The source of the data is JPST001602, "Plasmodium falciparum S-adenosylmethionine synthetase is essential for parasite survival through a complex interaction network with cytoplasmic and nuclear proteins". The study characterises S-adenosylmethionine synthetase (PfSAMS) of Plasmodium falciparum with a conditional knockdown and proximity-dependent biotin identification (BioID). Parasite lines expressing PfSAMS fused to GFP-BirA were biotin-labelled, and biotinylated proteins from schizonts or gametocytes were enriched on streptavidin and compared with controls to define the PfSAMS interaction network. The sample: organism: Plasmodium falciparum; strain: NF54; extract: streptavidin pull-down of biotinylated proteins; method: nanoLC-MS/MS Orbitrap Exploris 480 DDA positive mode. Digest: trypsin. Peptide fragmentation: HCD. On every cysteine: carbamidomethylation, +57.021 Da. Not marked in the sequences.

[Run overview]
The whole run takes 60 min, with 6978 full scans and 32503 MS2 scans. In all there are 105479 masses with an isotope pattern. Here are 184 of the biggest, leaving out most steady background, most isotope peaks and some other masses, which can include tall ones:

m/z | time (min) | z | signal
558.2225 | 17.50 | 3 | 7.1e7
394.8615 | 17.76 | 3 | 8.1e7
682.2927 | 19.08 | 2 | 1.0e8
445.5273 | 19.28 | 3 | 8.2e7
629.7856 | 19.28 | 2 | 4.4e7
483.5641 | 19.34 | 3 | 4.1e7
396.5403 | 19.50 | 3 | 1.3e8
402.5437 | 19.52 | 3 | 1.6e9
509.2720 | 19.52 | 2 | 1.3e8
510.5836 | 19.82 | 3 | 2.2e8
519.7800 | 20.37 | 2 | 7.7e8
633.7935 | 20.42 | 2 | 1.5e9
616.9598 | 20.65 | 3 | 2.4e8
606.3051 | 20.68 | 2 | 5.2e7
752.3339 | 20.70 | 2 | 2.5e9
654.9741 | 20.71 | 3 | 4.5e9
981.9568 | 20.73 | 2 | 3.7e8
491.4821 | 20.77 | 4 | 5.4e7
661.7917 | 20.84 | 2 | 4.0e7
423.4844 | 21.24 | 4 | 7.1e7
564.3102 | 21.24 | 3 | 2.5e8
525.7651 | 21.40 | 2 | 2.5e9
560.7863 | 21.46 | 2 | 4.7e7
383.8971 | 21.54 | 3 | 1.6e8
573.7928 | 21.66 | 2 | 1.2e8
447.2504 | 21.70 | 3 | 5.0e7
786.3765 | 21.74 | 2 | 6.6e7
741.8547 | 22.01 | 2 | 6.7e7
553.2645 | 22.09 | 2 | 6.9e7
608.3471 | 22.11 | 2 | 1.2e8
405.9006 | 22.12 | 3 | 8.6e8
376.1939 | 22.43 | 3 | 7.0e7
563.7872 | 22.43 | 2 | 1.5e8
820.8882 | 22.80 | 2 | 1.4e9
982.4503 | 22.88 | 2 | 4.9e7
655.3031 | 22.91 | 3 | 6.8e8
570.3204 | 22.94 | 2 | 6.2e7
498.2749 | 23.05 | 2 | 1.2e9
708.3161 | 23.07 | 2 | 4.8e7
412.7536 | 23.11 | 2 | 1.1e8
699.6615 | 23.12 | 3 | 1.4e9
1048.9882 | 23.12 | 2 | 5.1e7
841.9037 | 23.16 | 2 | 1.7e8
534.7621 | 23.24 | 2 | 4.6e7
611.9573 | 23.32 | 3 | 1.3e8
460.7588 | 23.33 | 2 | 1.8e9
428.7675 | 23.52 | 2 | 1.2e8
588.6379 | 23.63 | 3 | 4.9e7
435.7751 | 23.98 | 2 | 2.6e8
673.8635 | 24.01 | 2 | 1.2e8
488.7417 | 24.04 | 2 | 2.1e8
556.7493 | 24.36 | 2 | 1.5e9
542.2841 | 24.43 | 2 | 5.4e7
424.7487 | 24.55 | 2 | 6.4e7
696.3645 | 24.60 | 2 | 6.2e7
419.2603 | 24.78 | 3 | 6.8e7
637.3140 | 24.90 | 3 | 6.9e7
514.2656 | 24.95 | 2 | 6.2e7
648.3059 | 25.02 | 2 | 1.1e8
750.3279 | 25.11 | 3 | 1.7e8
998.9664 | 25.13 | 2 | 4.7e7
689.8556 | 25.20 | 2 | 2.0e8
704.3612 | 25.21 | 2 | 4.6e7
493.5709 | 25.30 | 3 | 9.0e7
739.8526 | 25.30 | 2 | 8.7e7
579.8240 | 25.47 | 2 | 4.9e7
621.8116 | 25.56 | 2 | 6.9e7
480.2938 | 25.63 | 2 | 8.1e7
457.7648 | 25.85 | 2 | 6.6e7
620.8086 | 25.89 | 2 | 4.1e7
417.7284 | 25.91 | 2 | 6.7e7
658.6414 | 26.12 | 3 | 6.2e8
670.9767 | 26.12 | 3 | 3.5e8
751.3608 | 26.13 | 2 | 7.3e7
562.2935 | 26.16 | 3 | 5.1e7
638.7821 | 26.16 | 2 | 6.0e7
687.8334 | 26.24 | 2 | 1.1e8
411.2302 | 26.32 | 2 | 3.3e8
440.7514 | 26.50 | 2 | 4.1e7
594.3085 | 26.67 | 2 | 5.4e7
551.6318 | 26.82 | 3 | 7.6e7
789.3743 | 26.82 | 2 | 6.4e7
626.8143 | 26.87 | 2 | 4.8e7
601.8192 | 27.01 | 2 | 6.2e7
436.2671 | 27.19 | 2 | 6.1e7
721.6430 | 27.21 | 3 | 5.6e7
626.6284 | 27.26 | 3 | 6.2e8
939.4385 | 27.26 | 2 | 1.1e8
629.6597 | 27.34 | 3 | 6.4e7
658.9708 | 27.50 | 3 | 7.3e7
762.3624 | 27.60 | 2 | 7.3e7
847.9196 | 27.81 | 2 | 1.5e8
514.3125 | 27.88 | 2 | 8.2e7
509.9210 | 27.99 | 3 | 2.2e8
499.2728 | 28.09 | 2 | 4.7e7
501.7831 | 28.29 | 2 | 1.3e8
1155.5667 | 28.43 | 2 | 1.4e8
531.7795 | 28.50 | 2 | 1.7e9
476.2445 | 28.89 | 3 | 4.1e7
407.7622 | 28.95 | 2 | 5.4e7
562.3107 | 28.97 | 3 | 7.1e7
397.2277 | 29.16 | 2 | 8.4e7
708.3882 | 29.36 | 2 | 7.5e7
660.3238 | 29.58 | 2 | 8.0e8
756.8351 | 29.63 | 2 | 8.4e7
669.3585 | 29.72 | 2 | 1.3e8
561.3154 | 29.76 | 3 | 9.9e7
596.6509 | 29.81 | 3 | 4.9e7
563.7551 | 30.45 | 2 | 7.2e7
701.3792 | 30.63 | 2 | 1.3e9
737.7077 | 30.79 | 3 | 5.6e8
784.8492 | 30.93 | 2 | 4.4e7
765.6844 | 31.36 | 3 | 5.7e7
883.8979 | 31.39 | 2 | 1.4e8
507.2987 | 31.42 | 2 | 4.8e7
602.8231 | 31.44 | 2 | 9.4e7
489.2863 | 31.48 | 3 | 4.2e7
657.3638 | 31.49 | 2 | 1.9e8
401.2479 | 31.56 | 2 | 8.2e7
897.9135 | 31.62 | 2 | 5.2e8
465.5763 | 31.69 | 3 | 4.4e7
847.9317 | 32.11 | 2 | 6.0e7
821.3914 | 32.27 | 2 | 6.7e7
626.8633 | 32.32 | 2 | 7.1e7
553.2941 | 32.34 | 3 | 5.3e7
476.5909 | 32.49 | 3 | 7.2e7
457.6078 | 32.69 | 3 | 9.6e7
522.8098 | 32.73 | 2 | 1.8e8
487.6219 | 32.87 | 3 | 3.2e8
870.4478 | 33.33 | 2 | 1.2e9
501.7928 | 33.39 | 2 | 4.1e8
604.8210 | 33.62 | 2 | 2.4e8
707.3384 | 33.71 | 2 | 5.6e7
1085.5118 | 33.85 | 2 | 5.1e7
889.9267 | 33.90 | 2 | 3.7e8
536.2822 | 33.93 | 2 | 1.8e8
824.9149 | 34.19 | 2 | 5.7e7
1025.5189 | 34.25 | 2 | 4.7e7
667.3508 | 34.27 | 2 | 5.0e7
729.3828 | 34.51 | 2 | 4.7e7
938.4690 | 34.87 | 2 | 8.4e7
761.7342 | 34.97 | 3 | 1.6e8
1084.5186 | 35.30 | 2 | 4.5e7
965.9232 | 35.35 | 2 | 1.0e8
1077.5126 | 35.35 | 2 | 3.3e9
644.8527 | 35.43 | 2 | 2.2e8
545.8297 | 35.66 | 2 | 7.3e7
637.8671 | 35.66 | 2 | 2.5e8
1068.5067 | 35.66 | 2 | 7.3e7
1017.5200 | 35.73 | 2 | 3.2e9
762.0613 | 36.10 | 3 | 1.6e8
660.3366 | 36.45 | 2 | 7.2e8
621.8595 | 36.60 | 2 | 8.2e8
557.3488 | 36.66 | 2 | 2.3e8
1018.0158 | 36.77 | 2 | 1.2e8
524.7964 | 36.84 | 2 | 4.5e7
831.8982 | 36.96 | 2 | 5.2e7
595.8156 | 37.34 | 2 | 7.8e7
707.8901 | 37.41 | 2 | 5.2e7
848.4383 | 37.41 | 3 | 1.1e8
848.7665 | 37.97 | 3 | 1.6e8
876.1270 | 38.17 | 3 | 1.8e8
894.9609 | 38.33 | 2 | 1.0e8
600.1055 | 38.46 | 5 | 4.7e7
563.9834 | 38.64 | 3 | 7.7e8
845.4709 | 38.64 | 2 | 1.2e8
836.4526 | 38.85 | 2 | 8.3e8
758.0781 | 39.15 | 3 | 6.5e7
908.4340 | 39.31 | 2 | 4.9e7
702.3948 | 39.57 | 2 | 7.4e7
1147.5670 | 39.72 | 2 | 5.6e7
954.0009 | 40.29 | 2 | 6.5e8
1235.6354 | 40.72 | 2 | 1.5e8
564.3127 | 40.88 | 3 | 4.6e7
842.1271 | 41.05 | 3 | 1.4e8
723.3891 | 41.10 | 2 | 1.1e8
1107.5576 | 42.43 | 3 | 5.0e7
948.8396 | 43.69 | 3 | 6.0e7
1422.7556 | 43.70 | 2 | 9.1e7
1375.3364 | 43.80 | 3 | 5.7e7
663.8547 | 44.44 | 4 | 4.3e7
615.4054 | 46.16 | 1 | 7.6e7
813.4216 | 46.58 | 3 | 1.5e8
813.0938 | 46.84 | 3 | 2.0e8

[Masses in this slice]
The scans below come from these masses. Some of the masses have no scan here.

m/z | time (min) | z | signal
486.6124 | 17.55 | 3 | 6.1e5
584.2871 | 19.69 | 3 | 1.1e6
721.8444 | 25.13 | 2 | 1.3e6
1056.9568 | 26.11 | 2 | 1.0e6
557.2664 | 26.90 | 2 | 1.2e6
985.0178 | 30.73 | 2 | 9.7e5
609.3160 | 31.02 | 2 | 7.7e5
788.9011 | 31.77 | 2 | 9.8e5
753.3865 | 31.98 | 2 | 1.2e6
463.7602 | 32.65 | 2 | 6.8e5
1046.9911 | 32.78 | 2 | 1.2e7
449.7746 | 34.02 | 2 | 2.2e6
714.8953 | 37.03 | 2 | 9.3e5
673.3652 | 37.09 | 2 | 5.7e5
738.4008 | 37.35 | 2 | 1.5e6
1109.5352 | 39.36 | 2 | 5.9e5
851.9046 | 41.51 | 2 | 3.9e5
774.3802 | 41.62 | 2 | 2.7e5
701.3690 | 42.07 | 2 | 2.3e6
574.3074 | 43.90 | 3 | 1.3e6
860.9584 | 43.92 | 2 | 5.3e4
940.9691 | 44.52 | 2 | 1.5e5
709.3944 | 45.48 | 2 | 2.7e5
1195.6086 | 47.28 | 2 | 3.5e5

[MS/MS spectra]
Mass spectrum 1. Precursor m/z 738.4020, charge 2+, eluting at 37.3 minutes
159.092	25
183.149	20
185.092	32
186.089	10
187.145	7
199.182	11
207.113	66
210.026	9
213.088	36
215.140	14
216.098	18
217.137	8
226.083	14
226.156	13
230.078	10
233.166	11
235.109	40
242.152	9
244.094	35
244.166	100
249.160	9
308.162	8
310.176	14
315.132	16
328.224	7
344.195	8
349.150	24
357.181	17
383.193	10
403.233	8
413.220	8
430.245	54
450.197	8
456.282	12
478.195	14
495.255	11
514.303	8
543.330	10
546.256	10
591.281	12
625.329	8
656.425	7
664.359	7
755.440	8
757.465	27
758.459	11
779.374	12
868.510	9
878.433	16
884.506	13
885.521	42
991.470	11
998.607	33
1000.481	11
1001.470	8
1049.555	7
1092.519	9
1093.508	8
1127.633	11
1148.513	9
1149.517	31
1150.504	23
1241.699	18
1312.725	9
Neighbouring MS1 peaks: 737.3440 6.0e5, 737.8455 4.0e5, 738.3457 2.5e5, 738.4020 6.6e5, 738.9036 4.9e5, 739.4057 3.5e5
Ranked matches: {"YANELQTLIWPK": "99%"}
Ion assignments:
* 159.092 = W immonium
* 186.089 = int AN
* 187.145 = int TL-CO
* 207.113 = a2
* 215.140 = int TL
* 216.098 = int NE-CO
* 226.083 = int NE-H2O
* 226.156 = y2-H2O
* 235.109 = b2
* 242.152 = int LQ
* 244.094 = int NE
* 244.166 = y2
* 315.132 = int ANE
* 328.224 = int TLI
* 349.150 = b3
* 357.181 = int NEL
* 413.220 = y3-NH3
* 430.245 = y3
* 450.197 = a4
* 456.282 = int LQTL
* 478.195 = b4
* 514.303 = int TLIW
* 543.330 = y4
* 591.281 = b5
* 656.425 = y5
* 757.465 = y6
* 885.521 = y7
* 998.607 = y8
* 1127.633 = y9
* 1241.699 = y10
* 1312.725 = y11

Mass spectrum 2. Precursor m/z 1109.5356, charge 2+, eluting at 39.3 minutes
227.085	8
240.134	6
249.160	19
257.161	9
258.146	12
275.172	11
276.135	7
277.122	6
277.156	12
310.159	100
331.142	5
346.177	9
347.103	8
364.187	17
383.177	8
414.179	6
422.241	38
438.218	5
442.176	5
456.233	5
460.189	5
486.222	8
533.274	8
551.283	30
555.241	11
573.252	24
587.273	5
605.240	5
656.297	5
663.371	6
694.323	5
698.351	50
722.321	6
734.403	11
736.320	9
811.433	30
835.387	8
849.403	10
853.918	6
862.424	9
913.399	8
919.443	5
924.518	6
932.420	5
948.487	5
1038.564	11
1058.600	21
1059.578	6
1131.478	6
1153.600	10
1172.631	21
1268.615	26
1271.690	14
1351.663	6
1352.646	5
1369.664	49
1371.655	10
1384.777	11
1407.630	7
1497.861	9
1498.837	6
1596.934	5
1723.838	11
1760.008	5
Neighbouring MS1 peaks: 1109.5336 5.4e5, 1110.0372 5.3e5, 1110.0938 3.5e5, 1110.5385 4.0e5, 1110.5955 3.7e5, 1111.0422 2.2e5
Ranked matches: {"IYSMK(bio)TDDNIIFEFQK": "90%"}
Ion assignments:
* 249.160 = a2
* 257.161 = y2-H2O
* 258.146 = y2-NH3
* 275.172 = y2
* 276.135 = int FQ
* 277.156 = b2
* 346.177 = b3-H2O
* 364.187 = b3
* 422.241 = y3
* 486.222 = int MK(bio)
* 533.274 = y4-H2O
* 551.283 = y4
* 555.241 = int SMK(bio)-H2O
* 573.252 = int SMK(bio)
* 587.273 = int MK(bio)T
* 698.351 = y5
* 736.320 = int YSMK(bio)
* 811.433 = y6
* 849.403 = b5
* 853.918 = y12-NH3^2
* 862.424 = y12^2
* 924.518 = y7
* 1038.564 = y8
* 1153.600 = y9
* 1268.615 = y10
* 1351.663 = y11-H2O
* 1352.646 = y11-NH3
* 1369.664 = y11
* 1407.630 = b10
* 1723.838 = y12

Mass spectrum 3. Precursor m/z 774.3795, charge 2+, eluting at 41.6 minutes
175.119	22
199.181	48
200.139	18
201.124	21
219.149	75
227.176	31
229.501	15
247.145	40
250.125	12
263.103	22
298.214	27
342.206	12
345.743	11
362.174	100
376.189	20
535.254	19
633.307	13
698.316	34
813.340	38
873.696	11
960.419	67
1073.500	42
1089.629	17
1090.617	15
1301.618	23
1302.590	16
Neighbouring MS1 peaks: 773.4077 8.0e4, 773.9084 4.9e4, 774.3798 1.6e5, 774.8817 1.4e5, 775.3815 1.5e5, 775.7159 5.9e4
Ranked matches: {"VFDILFDYCDIK": "99%"}
Ion assignments:
* 199.181 = int IL-CO
* 219.149 = a2
* 227.176 = int IL
* 247.145 = b2
* 263.103 = int FD
* 342.206 = int DIL
* 362.174 = b3
* 376.189 = int FDI
* 535.254 = y4
* 698.316 = y5
* 813.340 = y6
* 960.419 = y7
* 1073.500 = y8
* 1301.618 = y10

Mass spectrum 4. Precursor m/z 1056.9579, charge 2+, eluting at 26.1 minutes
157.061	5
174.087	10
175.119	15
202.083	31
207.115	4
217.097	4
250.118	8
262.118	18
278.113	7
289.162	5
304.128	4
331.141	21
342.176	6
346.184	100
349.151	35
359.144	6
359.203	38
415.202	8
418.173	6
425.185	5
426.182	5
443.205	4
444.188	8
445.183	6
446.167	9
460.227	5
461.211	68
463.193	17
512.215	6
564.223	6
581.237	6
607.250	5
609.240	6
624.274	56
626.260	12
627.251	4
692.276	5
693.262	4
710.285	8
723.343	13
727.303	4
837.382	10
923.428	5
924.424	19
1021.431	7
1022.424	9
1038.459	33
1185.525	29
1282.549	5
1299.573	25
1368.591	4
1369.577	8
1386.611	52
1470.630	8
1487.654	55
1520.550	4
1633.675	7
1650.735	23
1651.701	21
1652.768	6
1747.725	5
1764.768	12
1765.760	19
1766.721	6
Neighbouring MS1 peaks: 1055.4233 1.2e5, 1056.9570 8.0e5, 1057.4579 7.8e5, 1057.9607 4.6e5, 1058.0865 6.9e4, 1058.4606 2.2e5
Ranked matches: {"NSFNYTSNFNSNVYN(deam)GNR": "98%"}
Ion assignments:
* 174.087 = a2
* 175.119 = y1
* 202.083 = b2
* 250.118 = int NY-CO
* 262.118 = int FN
* 278.113 = int NY
* 289.162 = y2
* 331.141 = b3-H2O
* 346.184 = y3
* 349.151 = b3
* 425.185 = int FNY
* 444.188 = y4-NH3
* 445.183 = b4-H2O
* 446.167 = b4-NH3
* 461.211 = y4
* 463.193 = b4
* 512.215 = int SFNY
* 607.250 = y5-NH3
* 624.274 = y5
* 626.260 = b5
* 710.285 = b6-NH3
* 723.343 = y6
* 727.303 = b6
* 837.382 = y7
* 924.424 = y8
* 1021.431 = y9-NH3
* 1038.459 = y9
* 1185.525 = y10
* 1282.549 = y11-NH3
* 1299.573 = y11
* 1368.591 = y12-H2O
* 1369.577 = y12-NH3
* 1386.611 = y12
* 1470.630 = y13-NH3
* 1487.654 = y13
* 1633.675 = y14-NH3
* 1747.725 = y15-NH3
* 1764.768 = y15
* 1765.760 = y15 M+1

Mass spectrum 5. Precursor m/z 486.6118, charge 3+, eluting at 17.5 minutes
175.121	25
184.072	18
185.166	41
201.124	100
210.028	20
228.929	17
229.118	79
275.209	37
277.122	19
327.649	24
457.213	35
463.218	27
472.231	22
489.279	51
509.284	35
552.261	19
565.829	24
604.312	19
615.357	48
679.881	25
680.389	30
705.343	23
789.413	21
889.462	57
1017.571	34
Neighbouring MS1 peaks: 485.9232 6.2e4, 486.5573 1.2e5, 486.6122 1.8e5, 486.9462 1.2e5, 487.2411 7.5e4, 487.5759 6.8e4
Ranked matches: {"VEVIKEEENIKK": "99%"}
Ion assignments:
* 201.124 = a2
* 229.118 = b2
* 275.209 = y2
* 509.284 = y8^2
* 565.829 = y9^2
* 615.357 = y10^2
* 679.881 = y11^2
* 680.389 = b6-H2O
* 889.462 = y7
* 1017.571 = y8

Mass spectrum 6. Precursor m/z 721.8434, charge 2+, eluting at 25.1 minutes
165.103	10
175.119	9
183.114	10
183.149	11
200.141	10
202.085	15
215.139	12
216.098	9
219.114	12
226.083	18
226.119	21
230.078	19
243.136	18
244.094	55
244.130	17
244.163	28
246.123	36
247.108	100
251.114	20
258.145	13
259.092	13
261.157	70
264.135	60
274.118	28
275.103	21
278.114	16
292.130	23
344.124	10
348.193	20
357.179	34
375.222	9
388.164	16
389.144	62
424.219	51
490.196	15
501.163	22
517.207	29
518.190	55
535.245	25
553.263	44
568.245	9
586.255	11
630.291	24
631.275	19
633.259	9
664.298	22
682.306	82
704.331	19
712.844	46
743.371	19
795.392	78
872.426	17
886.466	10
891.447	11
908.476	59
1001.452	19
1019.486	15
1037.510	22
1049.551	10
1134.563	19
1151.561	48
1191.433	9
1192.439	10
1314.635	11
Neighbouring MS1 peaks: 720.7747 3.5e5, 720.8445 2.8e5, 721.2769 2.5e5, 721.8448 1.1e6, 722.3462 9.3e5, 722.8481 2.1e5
Ranked matches: {"QYNELIEEYNK": "99%"}
Ion assignments:
* 215.139 = int EL-CO
* 216.098 = int NE-CO
* 226.083 = int NE-H2O
* 243.136 = int EL
* 244.094 = int NE
* 244.130 = y2-NH3
* 259.092 = int EE
* 261.157 = y2
* 264.135 = a2
* 274.118 = b2-H2O
* 275.103 = b2-NH3
* 278.114 = int YN
* 292.130 = b2
* 357.179 = int NEL
* 388.164 = b3-H2O
* 389.144 = b3-NH3
* 424.219 = y3
* 517.207 = b4-H2O
* 518.190 = b4-NH3
* 535.245 = int IEEY
* 553.263 = y4
* 630.291 = b5-H2O
* 631.275 = b5-NH3
* 664.298 = y5-H2O
* 682.306 = y5
* 712.844 = p-H2O^2
* 743.371 = b6-H2O
* 795.392 = y6
* 872.426 = b7-H2O
* 891.447 = y7-NH3
* 908.476 = y7
* 1001.452 = b8-H2O
* 1037.510 = y8
* 1151.561 = y9
* 1314.635 = y10

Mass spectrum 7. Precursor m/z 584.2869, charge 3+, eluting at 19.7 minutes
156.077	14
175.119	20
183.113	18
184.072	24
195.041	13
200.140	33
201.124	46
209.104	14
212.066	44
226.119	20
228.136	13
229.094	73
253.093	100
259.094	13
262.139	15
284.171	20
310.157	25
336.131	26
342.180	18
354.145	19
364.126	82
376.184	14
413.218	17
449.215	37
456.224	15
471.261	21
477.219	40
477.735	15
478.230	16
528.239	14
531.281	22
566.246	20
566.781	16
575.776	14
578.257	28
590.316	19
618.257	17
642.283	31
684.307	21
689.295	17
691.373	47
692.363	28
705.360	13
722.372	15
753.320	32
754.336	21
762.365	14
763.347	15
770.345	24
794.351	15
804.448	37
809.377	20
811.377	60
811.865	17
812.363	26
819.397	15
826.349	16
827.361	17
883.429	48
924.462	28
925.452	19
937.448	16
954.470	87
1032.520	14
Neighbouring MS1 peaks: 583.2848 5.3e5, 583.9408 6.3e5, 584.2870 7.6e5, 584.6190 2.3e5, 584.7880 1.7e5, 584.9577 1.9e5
Ranked matches: {"NNNINNIALQNDEHK": "99%"}
Ion assignments:
* 212.066 = b2-NH3
* 229.094 = b2
* 284.171 = y2
* 342.180 = int NNI
* 413.218 = y3
* 456.224 = b4
* 477.735 = y8^2
* 528.239 = y4
* 642.283 = y5
* 684.307 = b6
* 753.320 = y6-NH3
* 770.345 = y6
* 794.351 = b14-NH3^2
* 883.429 = y7
* 937.448 = y8-NH3
* 954.470 = y8
Looks chimeric with: KNMEDAHICYNNLK (3+, m/z 583.94): b5 618.257, b6 689.295, y6 811.377, b7 826.349, y7 924.462

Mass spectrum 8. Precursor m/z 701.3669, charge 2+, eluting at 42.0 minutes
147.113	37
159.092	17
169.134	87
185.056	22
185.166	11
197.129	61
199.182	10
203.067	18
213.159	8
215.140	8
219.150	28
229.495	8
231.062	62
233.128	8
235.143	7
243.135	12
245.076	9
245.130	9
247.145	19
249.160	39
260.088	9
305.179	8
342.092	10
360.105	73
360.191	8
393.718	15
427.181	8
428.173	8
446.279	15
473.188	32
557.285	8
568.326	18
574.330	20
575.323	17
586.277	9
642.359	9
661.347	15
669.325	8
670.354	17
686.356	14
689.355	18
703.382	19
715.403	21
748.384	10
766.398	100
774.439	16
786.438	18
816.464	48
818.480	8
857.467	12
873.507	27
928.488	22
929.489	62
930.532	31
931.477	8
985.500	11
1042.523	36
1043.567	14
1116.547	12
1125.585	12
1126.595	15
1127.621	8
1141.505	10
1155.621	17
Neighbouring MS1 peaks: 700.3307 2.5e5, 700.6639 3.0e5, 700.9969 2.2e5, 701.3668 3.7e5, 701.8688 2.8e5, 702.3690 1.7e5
Ranked matches: {"DDELLLQEWLK": "99%"}
Ion assignments:
* 147.113 = y1
* 159.092 = W immonium
* 203.067 = a2
* 231.062 = b2
* 342.092 = b3-H2O
* 360.105 = b3
* 446.279 = y3
* 473.188 = b4
* 575.323 = y4
* 586.277 = b5
* 686.356 = y5-NH3
* 703.382 = y5
* 816.464 = y6
Looks chimeric with: FVLGGPAADAGLTGR (2+, m/z 701.38): b2 247.145, y6 574.330, b7 642.359, y7 689.355, y10 928.488, y13 1155.621

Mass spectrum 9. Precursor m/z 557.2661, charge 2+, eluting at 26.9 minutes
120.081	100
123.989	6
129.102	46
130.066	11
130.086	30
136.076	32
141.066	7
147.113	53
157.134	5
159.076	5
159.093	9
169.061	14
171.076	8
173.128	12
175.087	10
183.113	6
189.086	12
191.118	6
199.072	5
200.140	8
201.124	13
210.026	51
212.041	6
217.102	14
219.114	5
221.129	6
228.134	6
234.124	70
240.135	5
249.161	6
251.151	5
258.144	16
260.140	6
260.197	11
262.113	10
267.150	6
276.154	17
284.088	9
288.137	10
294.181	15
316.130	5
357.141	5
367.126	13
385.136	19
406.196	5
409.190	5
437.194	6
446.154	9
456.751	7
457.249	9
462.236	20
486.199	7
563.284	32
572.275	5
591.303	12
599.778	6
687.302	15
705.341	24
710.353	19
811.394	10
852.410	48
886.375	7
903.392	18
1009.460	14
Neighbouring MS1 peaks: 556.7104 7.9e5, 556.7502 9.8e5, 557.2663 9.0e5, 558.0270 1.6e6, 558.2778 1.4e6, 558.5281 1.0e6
Ranked matches: {"NFFNSDEIK": "99%"}
Ion assignments:
* 120.081 = F immonium
* 129.102 = y1-H2O
* 130.086 = y1-NH3
* 147.113 = y1
* 234.124 = a2
* 260.197 = y2
* 409.190 = b3
* 446.154 = int NSDE
* 591.303 = y5
* 705.341 = y6
* 852.410 = y7
Looks chimeric with: EGDTFTWEK (2+, m/z 556.75): y2 276.154, y3 462.236, y4 563.284, y5 710.353, y6 811.394

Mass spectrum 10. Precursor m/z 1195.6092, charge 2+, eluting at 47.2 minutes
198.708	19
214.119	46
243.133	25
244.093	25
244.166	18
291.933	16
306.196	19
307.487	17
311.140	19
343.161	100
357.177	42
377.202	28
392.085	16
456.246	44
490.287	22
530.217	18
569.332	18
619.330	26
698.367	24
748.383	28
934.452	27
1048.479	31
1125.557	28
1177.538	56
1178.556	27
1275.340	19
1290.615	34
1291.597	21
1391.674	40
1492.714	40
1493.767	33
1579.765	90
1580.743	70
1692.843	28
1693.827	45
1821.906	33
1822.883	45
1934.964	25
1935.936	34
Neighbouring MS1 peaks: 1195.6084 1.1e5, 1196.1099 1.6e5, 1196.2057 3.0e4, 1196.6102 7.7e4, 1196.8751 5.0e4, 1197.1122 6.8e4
Ranked matches: {"VNEILELSTTIENWEELTEK": "99%"}
Ion assignments:
* 214.119 = b2
* 243.133 = int EI
* 244.093 = int NE
* 343.161 = b3
* 357.177 = int NEI
* 377.202 = y3
* 456.246 = b4
* 490.287 = y4
* 569.332 = b5
* 619.330 = y5
* 698.367 = b6
* 748.383 = y6
* 934.452 = y7
* 1048.479 = y8
* 1177.538 = y9
* 1290.615 = y10
* 1391.674 = y11
* 1492.714 = y12
* 1579.765 = y13
* 1692.843 = y14
* 1821.906 = y15
* 1934.964 = y16

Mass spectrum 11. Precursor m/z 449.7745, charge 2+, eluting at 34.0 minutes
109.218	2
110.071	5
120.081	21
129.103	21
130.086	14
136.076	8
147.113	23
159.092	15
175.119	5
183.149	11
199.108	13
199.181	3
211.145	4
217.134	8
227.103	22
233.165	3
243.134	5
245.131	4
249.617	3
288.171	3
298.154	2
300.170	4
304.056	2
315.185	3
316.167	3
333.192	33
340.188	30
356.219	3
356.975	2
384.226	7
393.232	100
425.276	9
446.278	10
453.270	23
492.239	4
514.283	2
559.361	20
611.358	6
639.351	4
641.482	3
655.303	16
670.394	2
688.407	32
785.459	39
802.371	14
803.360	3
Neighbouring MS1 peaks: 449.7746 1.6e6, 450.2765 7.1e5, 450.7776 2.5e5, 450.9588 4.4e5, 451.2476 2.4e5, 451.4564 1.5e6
Ranked matches: {"LPELIWK": "99%"}
Ion assignments:
* 129.103 = y1-H2O
* 130.086 = y1-NH3
* 147.113 = y1
* 159.092 = W immonium
* 183.149 = a2
* 199.108 = int PE-CO
* 211.145 = b2
* 227.103 = int PE
* 243.134 = int EL
* 300.170 = int IW
* 315.185 = y2-H2O
* 316.167 = y2-NH3
* 333.192 = y2
* 340.188 = b3
* 356.219 = int ELI
* 384.226 = y6-H2O^2
* 393.232 = y6^2
* 425.276 = a4
* 446.278 = y3
* 453.270 = b4
* 559.361 = y4
* 639.351 = int PELIW
* 670.394 = y5-H2O
* 688.407 = y5
* 785.459 = y6

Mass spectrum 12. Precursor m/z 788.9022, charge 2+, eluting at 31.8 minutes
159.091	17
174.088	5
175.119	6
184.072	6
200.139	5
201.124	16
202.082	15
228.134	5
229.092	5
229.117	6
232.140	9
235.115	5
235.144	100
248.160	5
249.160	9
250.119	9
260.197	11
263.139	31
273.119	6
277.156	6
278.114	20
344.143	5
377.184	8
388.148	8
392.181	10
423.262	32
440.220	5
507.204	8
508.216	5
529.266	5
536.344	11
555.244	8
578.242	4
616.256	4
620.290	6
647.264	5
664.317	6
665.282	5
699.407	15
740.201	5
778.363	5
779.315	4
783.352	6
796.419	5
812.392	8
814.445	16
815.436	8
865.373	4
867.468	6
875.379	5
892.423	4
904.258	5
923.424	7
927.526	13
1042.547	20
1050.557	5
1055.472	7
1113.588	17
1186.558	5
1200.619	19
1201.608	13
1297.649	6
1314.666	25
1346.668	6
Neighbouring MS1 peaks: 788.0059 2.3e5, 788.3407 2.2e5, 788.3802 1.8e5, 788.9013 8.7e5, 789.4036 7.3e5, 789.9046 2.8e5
Ranked matches: {"VYNSADIDYIYIK": "99%"}
Ion assignments:
* 174.088 = int NS-CO
* 184.072 = int NS-H2O
* 201.124 = int DI-CO
* 202.082 = int NS
* 229.117 = int DI
* 235.144 = a2
* 249.160 = int YI-CO
* 250.119 = int YN-CO
* 260.197 = y2
* 263.139 = b2
* 273.119 = int NSA
* 277.156 = int YI
* 278.114 = int YN
* 377.184 = b3
* 388.148 = int NSAD
* 392.181 = int IDY
* 423.262 = y3
* 440.220 = int YIY
* 536.344 = y4
* 555.244 = int DYIY
* 699.407 = y5
* 796.419 = y6-H2O
* 814.445 = y6
* 927.526 = y7
* 1042.547 = y8
* 1113.588 = y9
* 1200.619 = y10
* 1297.649 = y11-NH3
* 1314.666 = y11

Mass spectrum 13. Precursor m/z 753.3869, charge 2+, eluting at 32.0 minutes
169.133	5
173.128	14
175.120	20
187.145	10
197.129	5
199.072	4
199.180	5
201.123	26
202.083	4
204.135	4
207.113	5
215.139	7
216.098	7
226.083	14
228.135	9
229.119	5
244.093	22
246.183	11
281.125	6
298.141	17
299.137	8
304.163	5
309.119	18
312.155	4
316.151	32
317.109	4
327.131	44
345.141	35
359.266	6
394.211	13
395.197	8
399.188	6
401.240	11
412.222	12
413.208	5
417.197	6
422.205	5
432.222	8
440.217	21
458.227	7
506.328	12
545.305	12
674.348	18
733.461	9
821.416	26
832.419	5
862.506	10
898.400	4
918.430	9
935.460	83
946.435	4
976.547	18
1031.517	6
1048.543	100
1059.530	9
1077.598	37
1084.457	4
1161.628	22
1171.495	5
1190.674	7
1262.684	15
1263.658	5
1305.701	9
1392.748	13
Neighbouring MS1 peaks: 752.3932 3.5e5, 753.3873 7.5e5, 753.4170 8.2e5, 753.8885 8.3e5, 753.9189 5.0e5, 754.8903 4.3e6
Ranked matches: {"ENTIINFEIQER": "99%"}
Ion assignments:
* 175.120 = y1
* 187.145 = int TI-CO
* 197.129 = int TI-H2O
* 215.139 = int TI
* 216.098 = a2
* 226.083 = b2-H2O
* 228.135 = int IN
* 244.093 = b2
* 304.163 = y2
* 327.131 = b3-H2O
* 345.141 = b3
* 432.222 = y3
* 440.217 = b4-H2O
* 458.227 = b4
* 545.305 = y4
* 674.348 = y5
* 821.416 = y6
* 832.419 = b7
* 918.430 = y7-NH3
* 935.460 = y7
* 1031.517 = y8-NH3
* 1048.543 = y8
* 1161.628 = y9
* 1262.684 = y10
Looks chimeric with: ISDITNEQVFLVK (2+, m/z 753.42): b2 201.123, y2 246.183, b3 316.151, y3 359.266, y6 733.461, y7 862.506, y8 976.547, y9 1077.598, y10 1190.674, y11 1305.701, y12 1392.748

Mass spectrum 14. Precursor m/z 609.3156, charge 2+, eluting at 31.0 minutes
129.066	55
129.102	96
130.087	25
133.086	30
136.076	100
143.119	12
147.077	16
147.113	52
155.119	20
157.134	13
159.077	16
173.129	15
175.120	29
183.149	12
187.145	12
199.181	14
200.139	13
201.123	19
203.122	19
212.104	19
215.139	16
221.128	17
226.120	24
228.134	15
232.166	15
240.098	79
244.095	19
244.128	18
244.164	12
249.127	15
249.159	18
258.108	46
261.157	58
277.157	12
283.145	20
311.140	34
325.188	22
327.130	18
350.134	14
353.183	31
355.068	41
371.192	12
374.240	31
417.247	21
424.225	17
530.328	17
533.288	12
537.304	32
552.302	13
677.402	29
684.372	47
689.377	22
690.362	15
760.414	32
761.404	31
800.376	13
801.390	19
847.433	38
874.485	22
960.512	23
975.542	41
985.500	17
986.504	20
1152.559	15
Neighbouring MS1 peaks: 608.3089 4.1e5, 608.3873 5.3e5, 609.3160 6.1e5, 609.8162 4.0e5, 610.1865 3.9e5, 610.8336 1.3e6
Ranked matches: {"EQLYFYLNK": "99%"}
Ion assignments:
* 129.102 = y1-H2O
* 130.087 = y1-NH3
* 136.076 = Y immonium
* 147.113 = y1
* 240.098 = b2-H2O
* 244.128 = y2-NH3
* 258.108 = b2
* 261.157 = y2
* 353.183 = b3-H2O
* 371.192 = b3
* 374.240 = y3
* 424.225 = y6^2
* 537.304 = y4
* 684.372 = y5
* 847.433 = y6
* 960.512 = y7

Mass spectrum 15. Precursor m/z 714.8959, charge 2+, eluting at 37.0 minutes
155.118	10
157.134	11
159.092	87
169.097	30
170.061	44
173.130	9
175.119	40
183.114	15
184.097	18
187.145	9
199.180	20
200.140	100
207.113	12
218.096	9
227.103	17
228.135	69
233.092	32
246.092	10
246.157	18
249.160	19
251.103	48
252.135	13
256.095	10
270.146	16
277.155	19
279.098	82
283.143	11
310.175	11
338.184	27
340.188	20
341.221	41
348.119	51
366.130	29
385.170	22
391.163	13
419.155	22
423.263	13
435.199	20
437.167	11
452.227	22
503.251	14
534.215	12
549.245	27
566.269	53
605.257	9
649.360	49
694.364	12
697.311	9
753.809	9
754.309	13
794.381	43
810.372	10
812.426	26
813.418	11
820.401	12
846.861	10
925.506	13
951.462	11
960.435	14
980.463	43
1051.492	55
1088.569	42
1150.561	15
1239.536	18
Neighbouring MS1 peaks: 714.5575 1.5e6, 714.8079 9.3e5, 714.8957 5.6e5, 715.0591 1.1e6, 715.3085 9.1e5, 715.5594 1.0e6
Ranked matches: {"NLIYLYPEIYK": "99%"}
Ion assignments:
* 200.140 = a2
* 228.135 = b2
* 310.175 = y2
* 340.188 = int PEI
* 341.221 = b3
* 423.263 = y3
* 503.251 = int LYPE
* 649.360 = y5
* 812.426 = y6
* 925.506 = y7
* 1088.569 = y8

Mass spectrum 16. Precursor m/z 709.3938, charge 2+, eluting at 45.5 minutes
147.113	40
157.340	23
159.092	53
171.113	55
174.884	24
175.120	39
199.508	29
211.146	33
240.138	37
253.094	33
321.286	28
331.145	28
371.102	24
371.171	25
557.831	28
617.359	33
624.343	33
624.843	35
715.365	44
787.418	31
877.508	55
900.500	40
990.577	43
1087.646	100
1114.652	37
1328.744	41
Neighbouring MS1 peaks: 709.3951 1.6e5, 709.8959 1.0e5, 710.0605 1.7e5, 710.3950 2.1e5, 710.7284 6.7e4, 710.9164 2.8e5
Ranked matches: {"GICPLFLEDILK": "99%"}
Ion assignments:
* 147.113 = y1
* 171.113 = b2
* 331.145 = b3
* 617.359 = y5
* 624.343 = y10^2
* 624.843 = y10^2 M+1
* 715.365 = int PLFLED
* 877.508 = y7
* 1087.646 = y9

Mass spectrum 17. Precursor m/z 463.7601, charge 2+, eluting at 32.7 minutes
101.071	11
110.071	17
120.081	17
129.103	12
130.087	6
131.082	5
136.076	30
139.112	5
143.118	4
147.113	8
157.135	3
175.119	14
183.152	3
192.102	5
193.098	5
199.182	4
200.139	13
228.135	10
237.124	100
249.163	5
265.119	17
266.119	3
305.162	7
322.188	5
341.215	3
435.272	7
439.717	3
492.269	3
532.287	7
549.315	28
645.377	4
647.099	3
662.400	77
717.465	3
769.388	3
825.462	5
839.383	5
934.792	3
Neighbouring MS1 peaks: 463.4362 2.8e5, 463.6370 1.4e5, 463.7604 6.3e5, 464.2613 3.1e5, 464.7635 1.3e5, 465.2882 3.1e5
Ranked matches: {"TYLNLFR": "99%"}
Ion assignments:
* 120.081 = F immonium
* 136.076 = Y immonium
* 175.119 = y1
* 200.139 = int LN-CO
* 228.135 = int LN
* 237.124 = a2
* 265.119 = b2
* 305.162 = y2-NH3
* 322.188 = y2
* 435.272 = y3
* 532.287 = y4-NH3
* 549.315 = y4
* 645.377 = y5-NH3
* 662.400 = y5
* 825.462 = y6

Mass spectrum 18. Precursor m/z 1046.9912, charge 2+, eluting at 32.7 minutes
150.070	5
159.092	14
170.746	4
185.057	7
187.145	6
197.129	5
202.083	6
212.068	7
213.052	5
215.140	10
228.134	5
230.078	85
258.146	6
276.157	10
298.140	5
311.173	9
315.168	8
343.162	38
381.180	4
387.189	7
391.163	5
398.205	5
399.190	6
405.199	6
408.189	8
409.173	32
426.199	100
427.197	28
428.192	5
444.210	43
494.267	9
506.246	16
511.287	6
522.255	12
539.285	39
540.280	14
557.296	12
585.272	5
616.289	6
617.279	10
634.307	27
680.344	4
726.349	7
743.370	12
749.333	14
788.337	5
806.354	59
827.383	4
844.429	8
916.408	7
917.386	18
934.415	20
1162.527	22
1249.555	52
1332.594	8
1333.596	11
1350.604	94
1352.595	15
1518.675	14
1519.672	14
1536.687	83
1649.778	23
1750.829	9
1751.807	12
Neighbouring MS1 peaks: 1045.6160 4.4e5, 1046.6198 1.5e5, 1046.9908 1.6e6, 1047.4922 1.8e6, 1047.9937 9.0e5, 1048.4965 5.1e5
Ranked matches: {"DNLTLWTSDLQGDQTEEK": "99%"}
Ion assignments:
* 159.092 = W immonium
* 187.145 = int LT-CO
* 197.129 = int LT-H2O
* 202.083 = a2
* 212.068 = b2-H2O
* 213.052 = b2-NH3
* 215.140 = int LT
* 228.134 = int NL
* 230.078 = b2
* 258.146 = y2-H2O
* 276.157 = y2
* 315.168 = a3
* 343.162 = b3
* 387.189 = y3-H2O
* 405.199 = y3
* 426.199 = b4-H2O
* 444.210 = b4
* 506.246 = y4
* 539.285 = b5-H2O
* 557.296 = b5
* 616.289 = y5-H2O
* 617.279 = y5-NH3
* 634.307 = y5
* 726.349 = b6-NH3
* 743.370 = b6
* 749.333 = y6
* 788.337 = y7-H2O
* 806.354 = y7
* 844.429 = b7
* 916.408 = y8-H2O
* 917.386 = y8-NH3
* 934.415 = y8
* 1162.527 = y10
* 1249.555 = y11
* 1332.594 = y12-H2O
* 1333.596 = y12-H2O M+1
* 1350.604 = y12
* 1518.675 = y13-H2O
* 1519.672 = y13-NH3
* 1536.687 = y13
* 1649.778 = y14
* 1750.829 = y15

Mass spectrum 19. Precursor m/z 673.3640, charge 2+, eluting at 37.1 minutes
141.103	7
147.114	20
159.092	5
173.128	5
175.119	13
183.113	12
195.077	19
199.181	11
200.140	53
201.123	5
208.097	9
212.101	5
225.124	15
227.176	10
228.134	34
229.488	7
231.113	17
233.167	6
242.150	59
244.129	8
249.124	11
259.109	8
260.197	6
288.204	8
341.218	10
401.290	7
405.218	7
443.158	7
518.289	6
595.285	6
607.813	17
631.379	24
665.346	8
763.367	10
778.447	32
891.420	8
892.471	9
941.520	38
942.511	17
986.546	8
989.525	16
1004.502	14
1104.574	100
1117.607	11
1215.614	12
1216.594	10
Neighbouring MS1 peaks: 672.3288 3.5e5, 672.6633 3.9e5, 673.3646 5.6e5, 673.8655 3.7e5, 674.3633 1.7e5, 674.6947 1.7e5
Ranked matches: {"IQYYFTEILR": "99%"}
Ion assignments:
* 175.119 = y1
* 199.181 = int IL-CO
* 225.124 = b2-NH3
* 227.176 = int IL
* 231.113 = int FT-H2O
* 242.150 = b2
* 249.124 = int FT
* 288.204 = y2
* 401.290 = y3
* 405.218 = b3
* 607.813 = y9-H2O^2
* 631.379 = y5
* 778.447 = y6
* 941.520 = y7
* 1104.574 = y8
* 1215.614 = y9-NH3

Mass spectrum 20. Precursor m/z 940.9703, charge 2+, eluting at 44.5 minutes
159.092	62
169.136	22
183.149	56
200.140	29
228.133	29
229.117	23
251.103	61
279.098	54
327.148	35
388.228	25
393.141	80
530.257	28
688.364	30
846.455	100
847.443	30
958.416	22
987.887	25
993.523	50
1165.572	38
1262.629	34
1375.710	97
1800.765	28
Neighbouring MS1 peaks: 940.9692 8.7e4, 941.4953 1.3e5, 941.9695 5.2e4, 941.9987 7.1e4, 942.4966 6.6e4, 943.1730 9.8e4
Ranked matches: {"DYNLPLGDFPPVQFMK": "90%"}
Ion assignments:
* 200.140 = int NL-CO
* 228.133 = int NL
* 251.103 = a2
* 279.098 = b2
* 393.141 = b3
* 530.257 = int PLGDF
* 688.364 = y12^2
* 846.455 = y7
* 993.523 = y8
* 1165.572 = y10
* 1375.710 = y12

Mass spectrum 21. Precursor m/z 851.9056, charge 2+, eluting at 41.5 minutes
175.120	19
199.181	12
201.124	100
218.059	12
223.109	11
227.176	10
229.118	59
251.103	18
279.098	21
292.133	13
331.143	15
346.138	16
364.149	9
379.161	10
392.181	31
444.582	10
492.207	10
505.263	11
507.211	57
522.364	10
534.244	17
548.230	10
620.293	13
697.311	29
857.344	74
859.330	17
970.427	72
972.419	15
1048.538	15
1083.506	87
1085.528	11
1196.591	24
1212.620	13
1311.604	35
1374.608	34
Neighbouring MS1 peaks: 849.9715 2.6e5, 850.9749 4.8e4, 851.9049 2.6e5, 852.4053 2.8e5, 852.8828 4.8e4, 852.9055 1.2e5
Ranked matches: {"DIYDILLCYNNMR": "99%"}
Ion assignments:
* 175.120 = y1
* 199.181 = int IL-CO
* 201.124 = a2
* 227.176 = int IL
* 229.118 = b2
* 251.103 = int YD-CO
* 279.098 = int YD
* 392.181 = b3
* 505.263 = int IYDI
* 507.211 = b4
* 534.244 = y4
* 620.293 = b5
* 697.311 = y5
* 857.344 = y6
* 970.427 = y7
* 1083.506 = y8
* 1196.591 = y9
* 1311.604 = y10

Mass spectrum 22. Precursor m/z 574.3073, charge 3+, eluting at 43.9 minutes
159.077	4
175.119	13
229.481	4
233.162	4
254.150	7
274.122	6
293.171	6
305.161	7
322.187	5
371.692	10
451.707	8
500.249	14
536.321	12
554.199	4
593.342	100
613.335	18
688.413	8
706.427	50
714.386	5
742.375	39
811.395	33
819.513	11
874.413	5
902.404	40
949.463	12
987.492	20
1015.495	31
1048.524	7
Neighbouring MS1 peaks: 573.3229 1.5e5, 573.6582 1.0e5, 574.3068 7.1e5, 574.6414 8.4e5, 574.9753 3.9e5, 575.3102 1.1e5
Ranked matches: {"VREDLECLIGTLFR": "99%"}
Ion assignments:
* 159.077 = int GT
* 175.119 = y1
* 274.122 = int CL
* 305.161 = y2-NH3
* 322.187 = y2
* 371.692 = b6^2
* 451.707 = b7^2
* 500.249 = b4
* 536.321 = y4
* 593.342 = y5
* 613.335 = b5
* 688.413 = y6-H2O
* 706.427 = y6
* 742.375 = b6
* 819.513 = y7
* 874.413 = a7
* 902.404 = b7
* 987.492 = a8
* 1015.495 = b8

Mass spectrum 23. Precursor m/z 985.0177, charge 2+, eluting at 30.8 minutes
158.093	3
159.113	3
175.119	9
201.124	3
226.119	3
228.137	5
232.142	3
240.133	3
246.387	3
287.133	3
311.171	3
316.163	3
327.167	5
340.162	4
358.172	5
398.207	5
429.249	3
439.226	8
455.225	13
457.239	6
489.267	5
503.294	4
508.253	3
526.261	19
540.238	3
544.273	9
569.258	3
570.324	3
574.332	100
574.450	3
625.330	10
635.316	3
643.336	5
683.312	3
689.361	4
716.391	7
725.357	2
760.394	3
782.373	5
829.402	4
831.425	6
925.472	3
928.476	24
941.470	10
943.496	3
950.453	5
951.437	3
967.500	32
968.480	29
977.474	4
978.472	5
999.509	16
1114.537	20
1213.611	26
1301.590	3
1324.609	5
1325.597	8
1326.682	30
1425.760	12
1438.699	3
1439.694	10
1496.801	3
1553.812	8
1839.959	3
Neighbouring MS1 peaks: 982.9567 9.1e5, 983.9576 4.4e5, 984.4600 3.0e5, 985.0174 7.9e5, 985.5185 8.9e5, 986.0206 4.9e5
Ranked matches: {"SVTGAGAVIVDAPDNIENVK": "99%"}
Ion assignments:
* 159.113 = a2
* 201.124 = int VT
* 287.133 = int TGAG
* 327.167 = b4-H2O
* 398.207 = b5-H2O
* 455.225 = b6-H2O
* 489.267 = y4
* 526.261 = b7-H2O
* 544.273 = b7
* 569.258 = int PDNIE
* 625.330 = b8-H2O
* 643.336 = b8
* 716.391 = y6
* 831.425 = y7
* 928.476 = y8
* 999.509 = y9
* 1114.537 = y10
* 1213.611 = y11
* 1326.682 = y12
* 1425.760 = y13
* 1496.801 = y14
* 1553.812 = y15

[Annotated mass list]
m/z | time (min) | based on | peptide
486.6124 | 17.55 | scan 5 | VEVIKEEENIKK
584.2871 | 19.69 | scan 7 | NNNINNIALQNDEHK
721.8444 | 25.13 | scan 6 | QYNELIEEYNK
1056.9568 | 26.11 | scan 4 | NSFNYTSNFNSNVYN(deam)GNR
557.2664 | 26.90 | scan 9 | NFFNSDEIK
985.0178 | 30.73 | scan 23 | SVTGAGAVIVDAPDNIENVK
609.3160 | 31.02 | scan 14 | EQLYFYLNK
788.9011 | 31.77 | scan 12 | VYNSADIDYIYIK
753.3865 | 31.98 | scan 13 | ENTIINFEIQER
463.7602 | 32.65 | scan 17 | TYLNLFR
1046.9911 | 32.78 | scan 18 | DNLTLWTSDLQGDQTEEK
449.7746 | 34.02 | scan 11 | LPELIWK
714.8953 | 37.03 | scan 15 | NLIYLYPEIYK
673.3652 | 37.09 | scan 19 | IQYYFTEILR
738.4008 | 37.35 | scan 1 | YANELQTLIWPK
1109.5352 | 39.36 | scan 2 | IYSMK(bio)TDDNIIFEFQK
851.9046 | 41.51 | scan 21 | DIYDILLCYNNMR
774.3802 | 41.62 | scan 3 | VFDILFDYCDIK
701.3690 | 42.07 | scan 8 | DDELLLQEWLK
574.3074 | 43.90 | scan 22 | VREDLECLIGTLFR
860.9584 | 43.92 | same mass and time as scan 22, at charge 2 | VREDLECLIGTLFR
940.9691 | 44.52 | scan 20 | DYNLPLGDFPPVQFMK
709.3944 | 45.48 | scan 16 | GICPLFLEDILK
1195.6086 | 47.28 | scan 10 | VNEILELSTTIENWEELTEK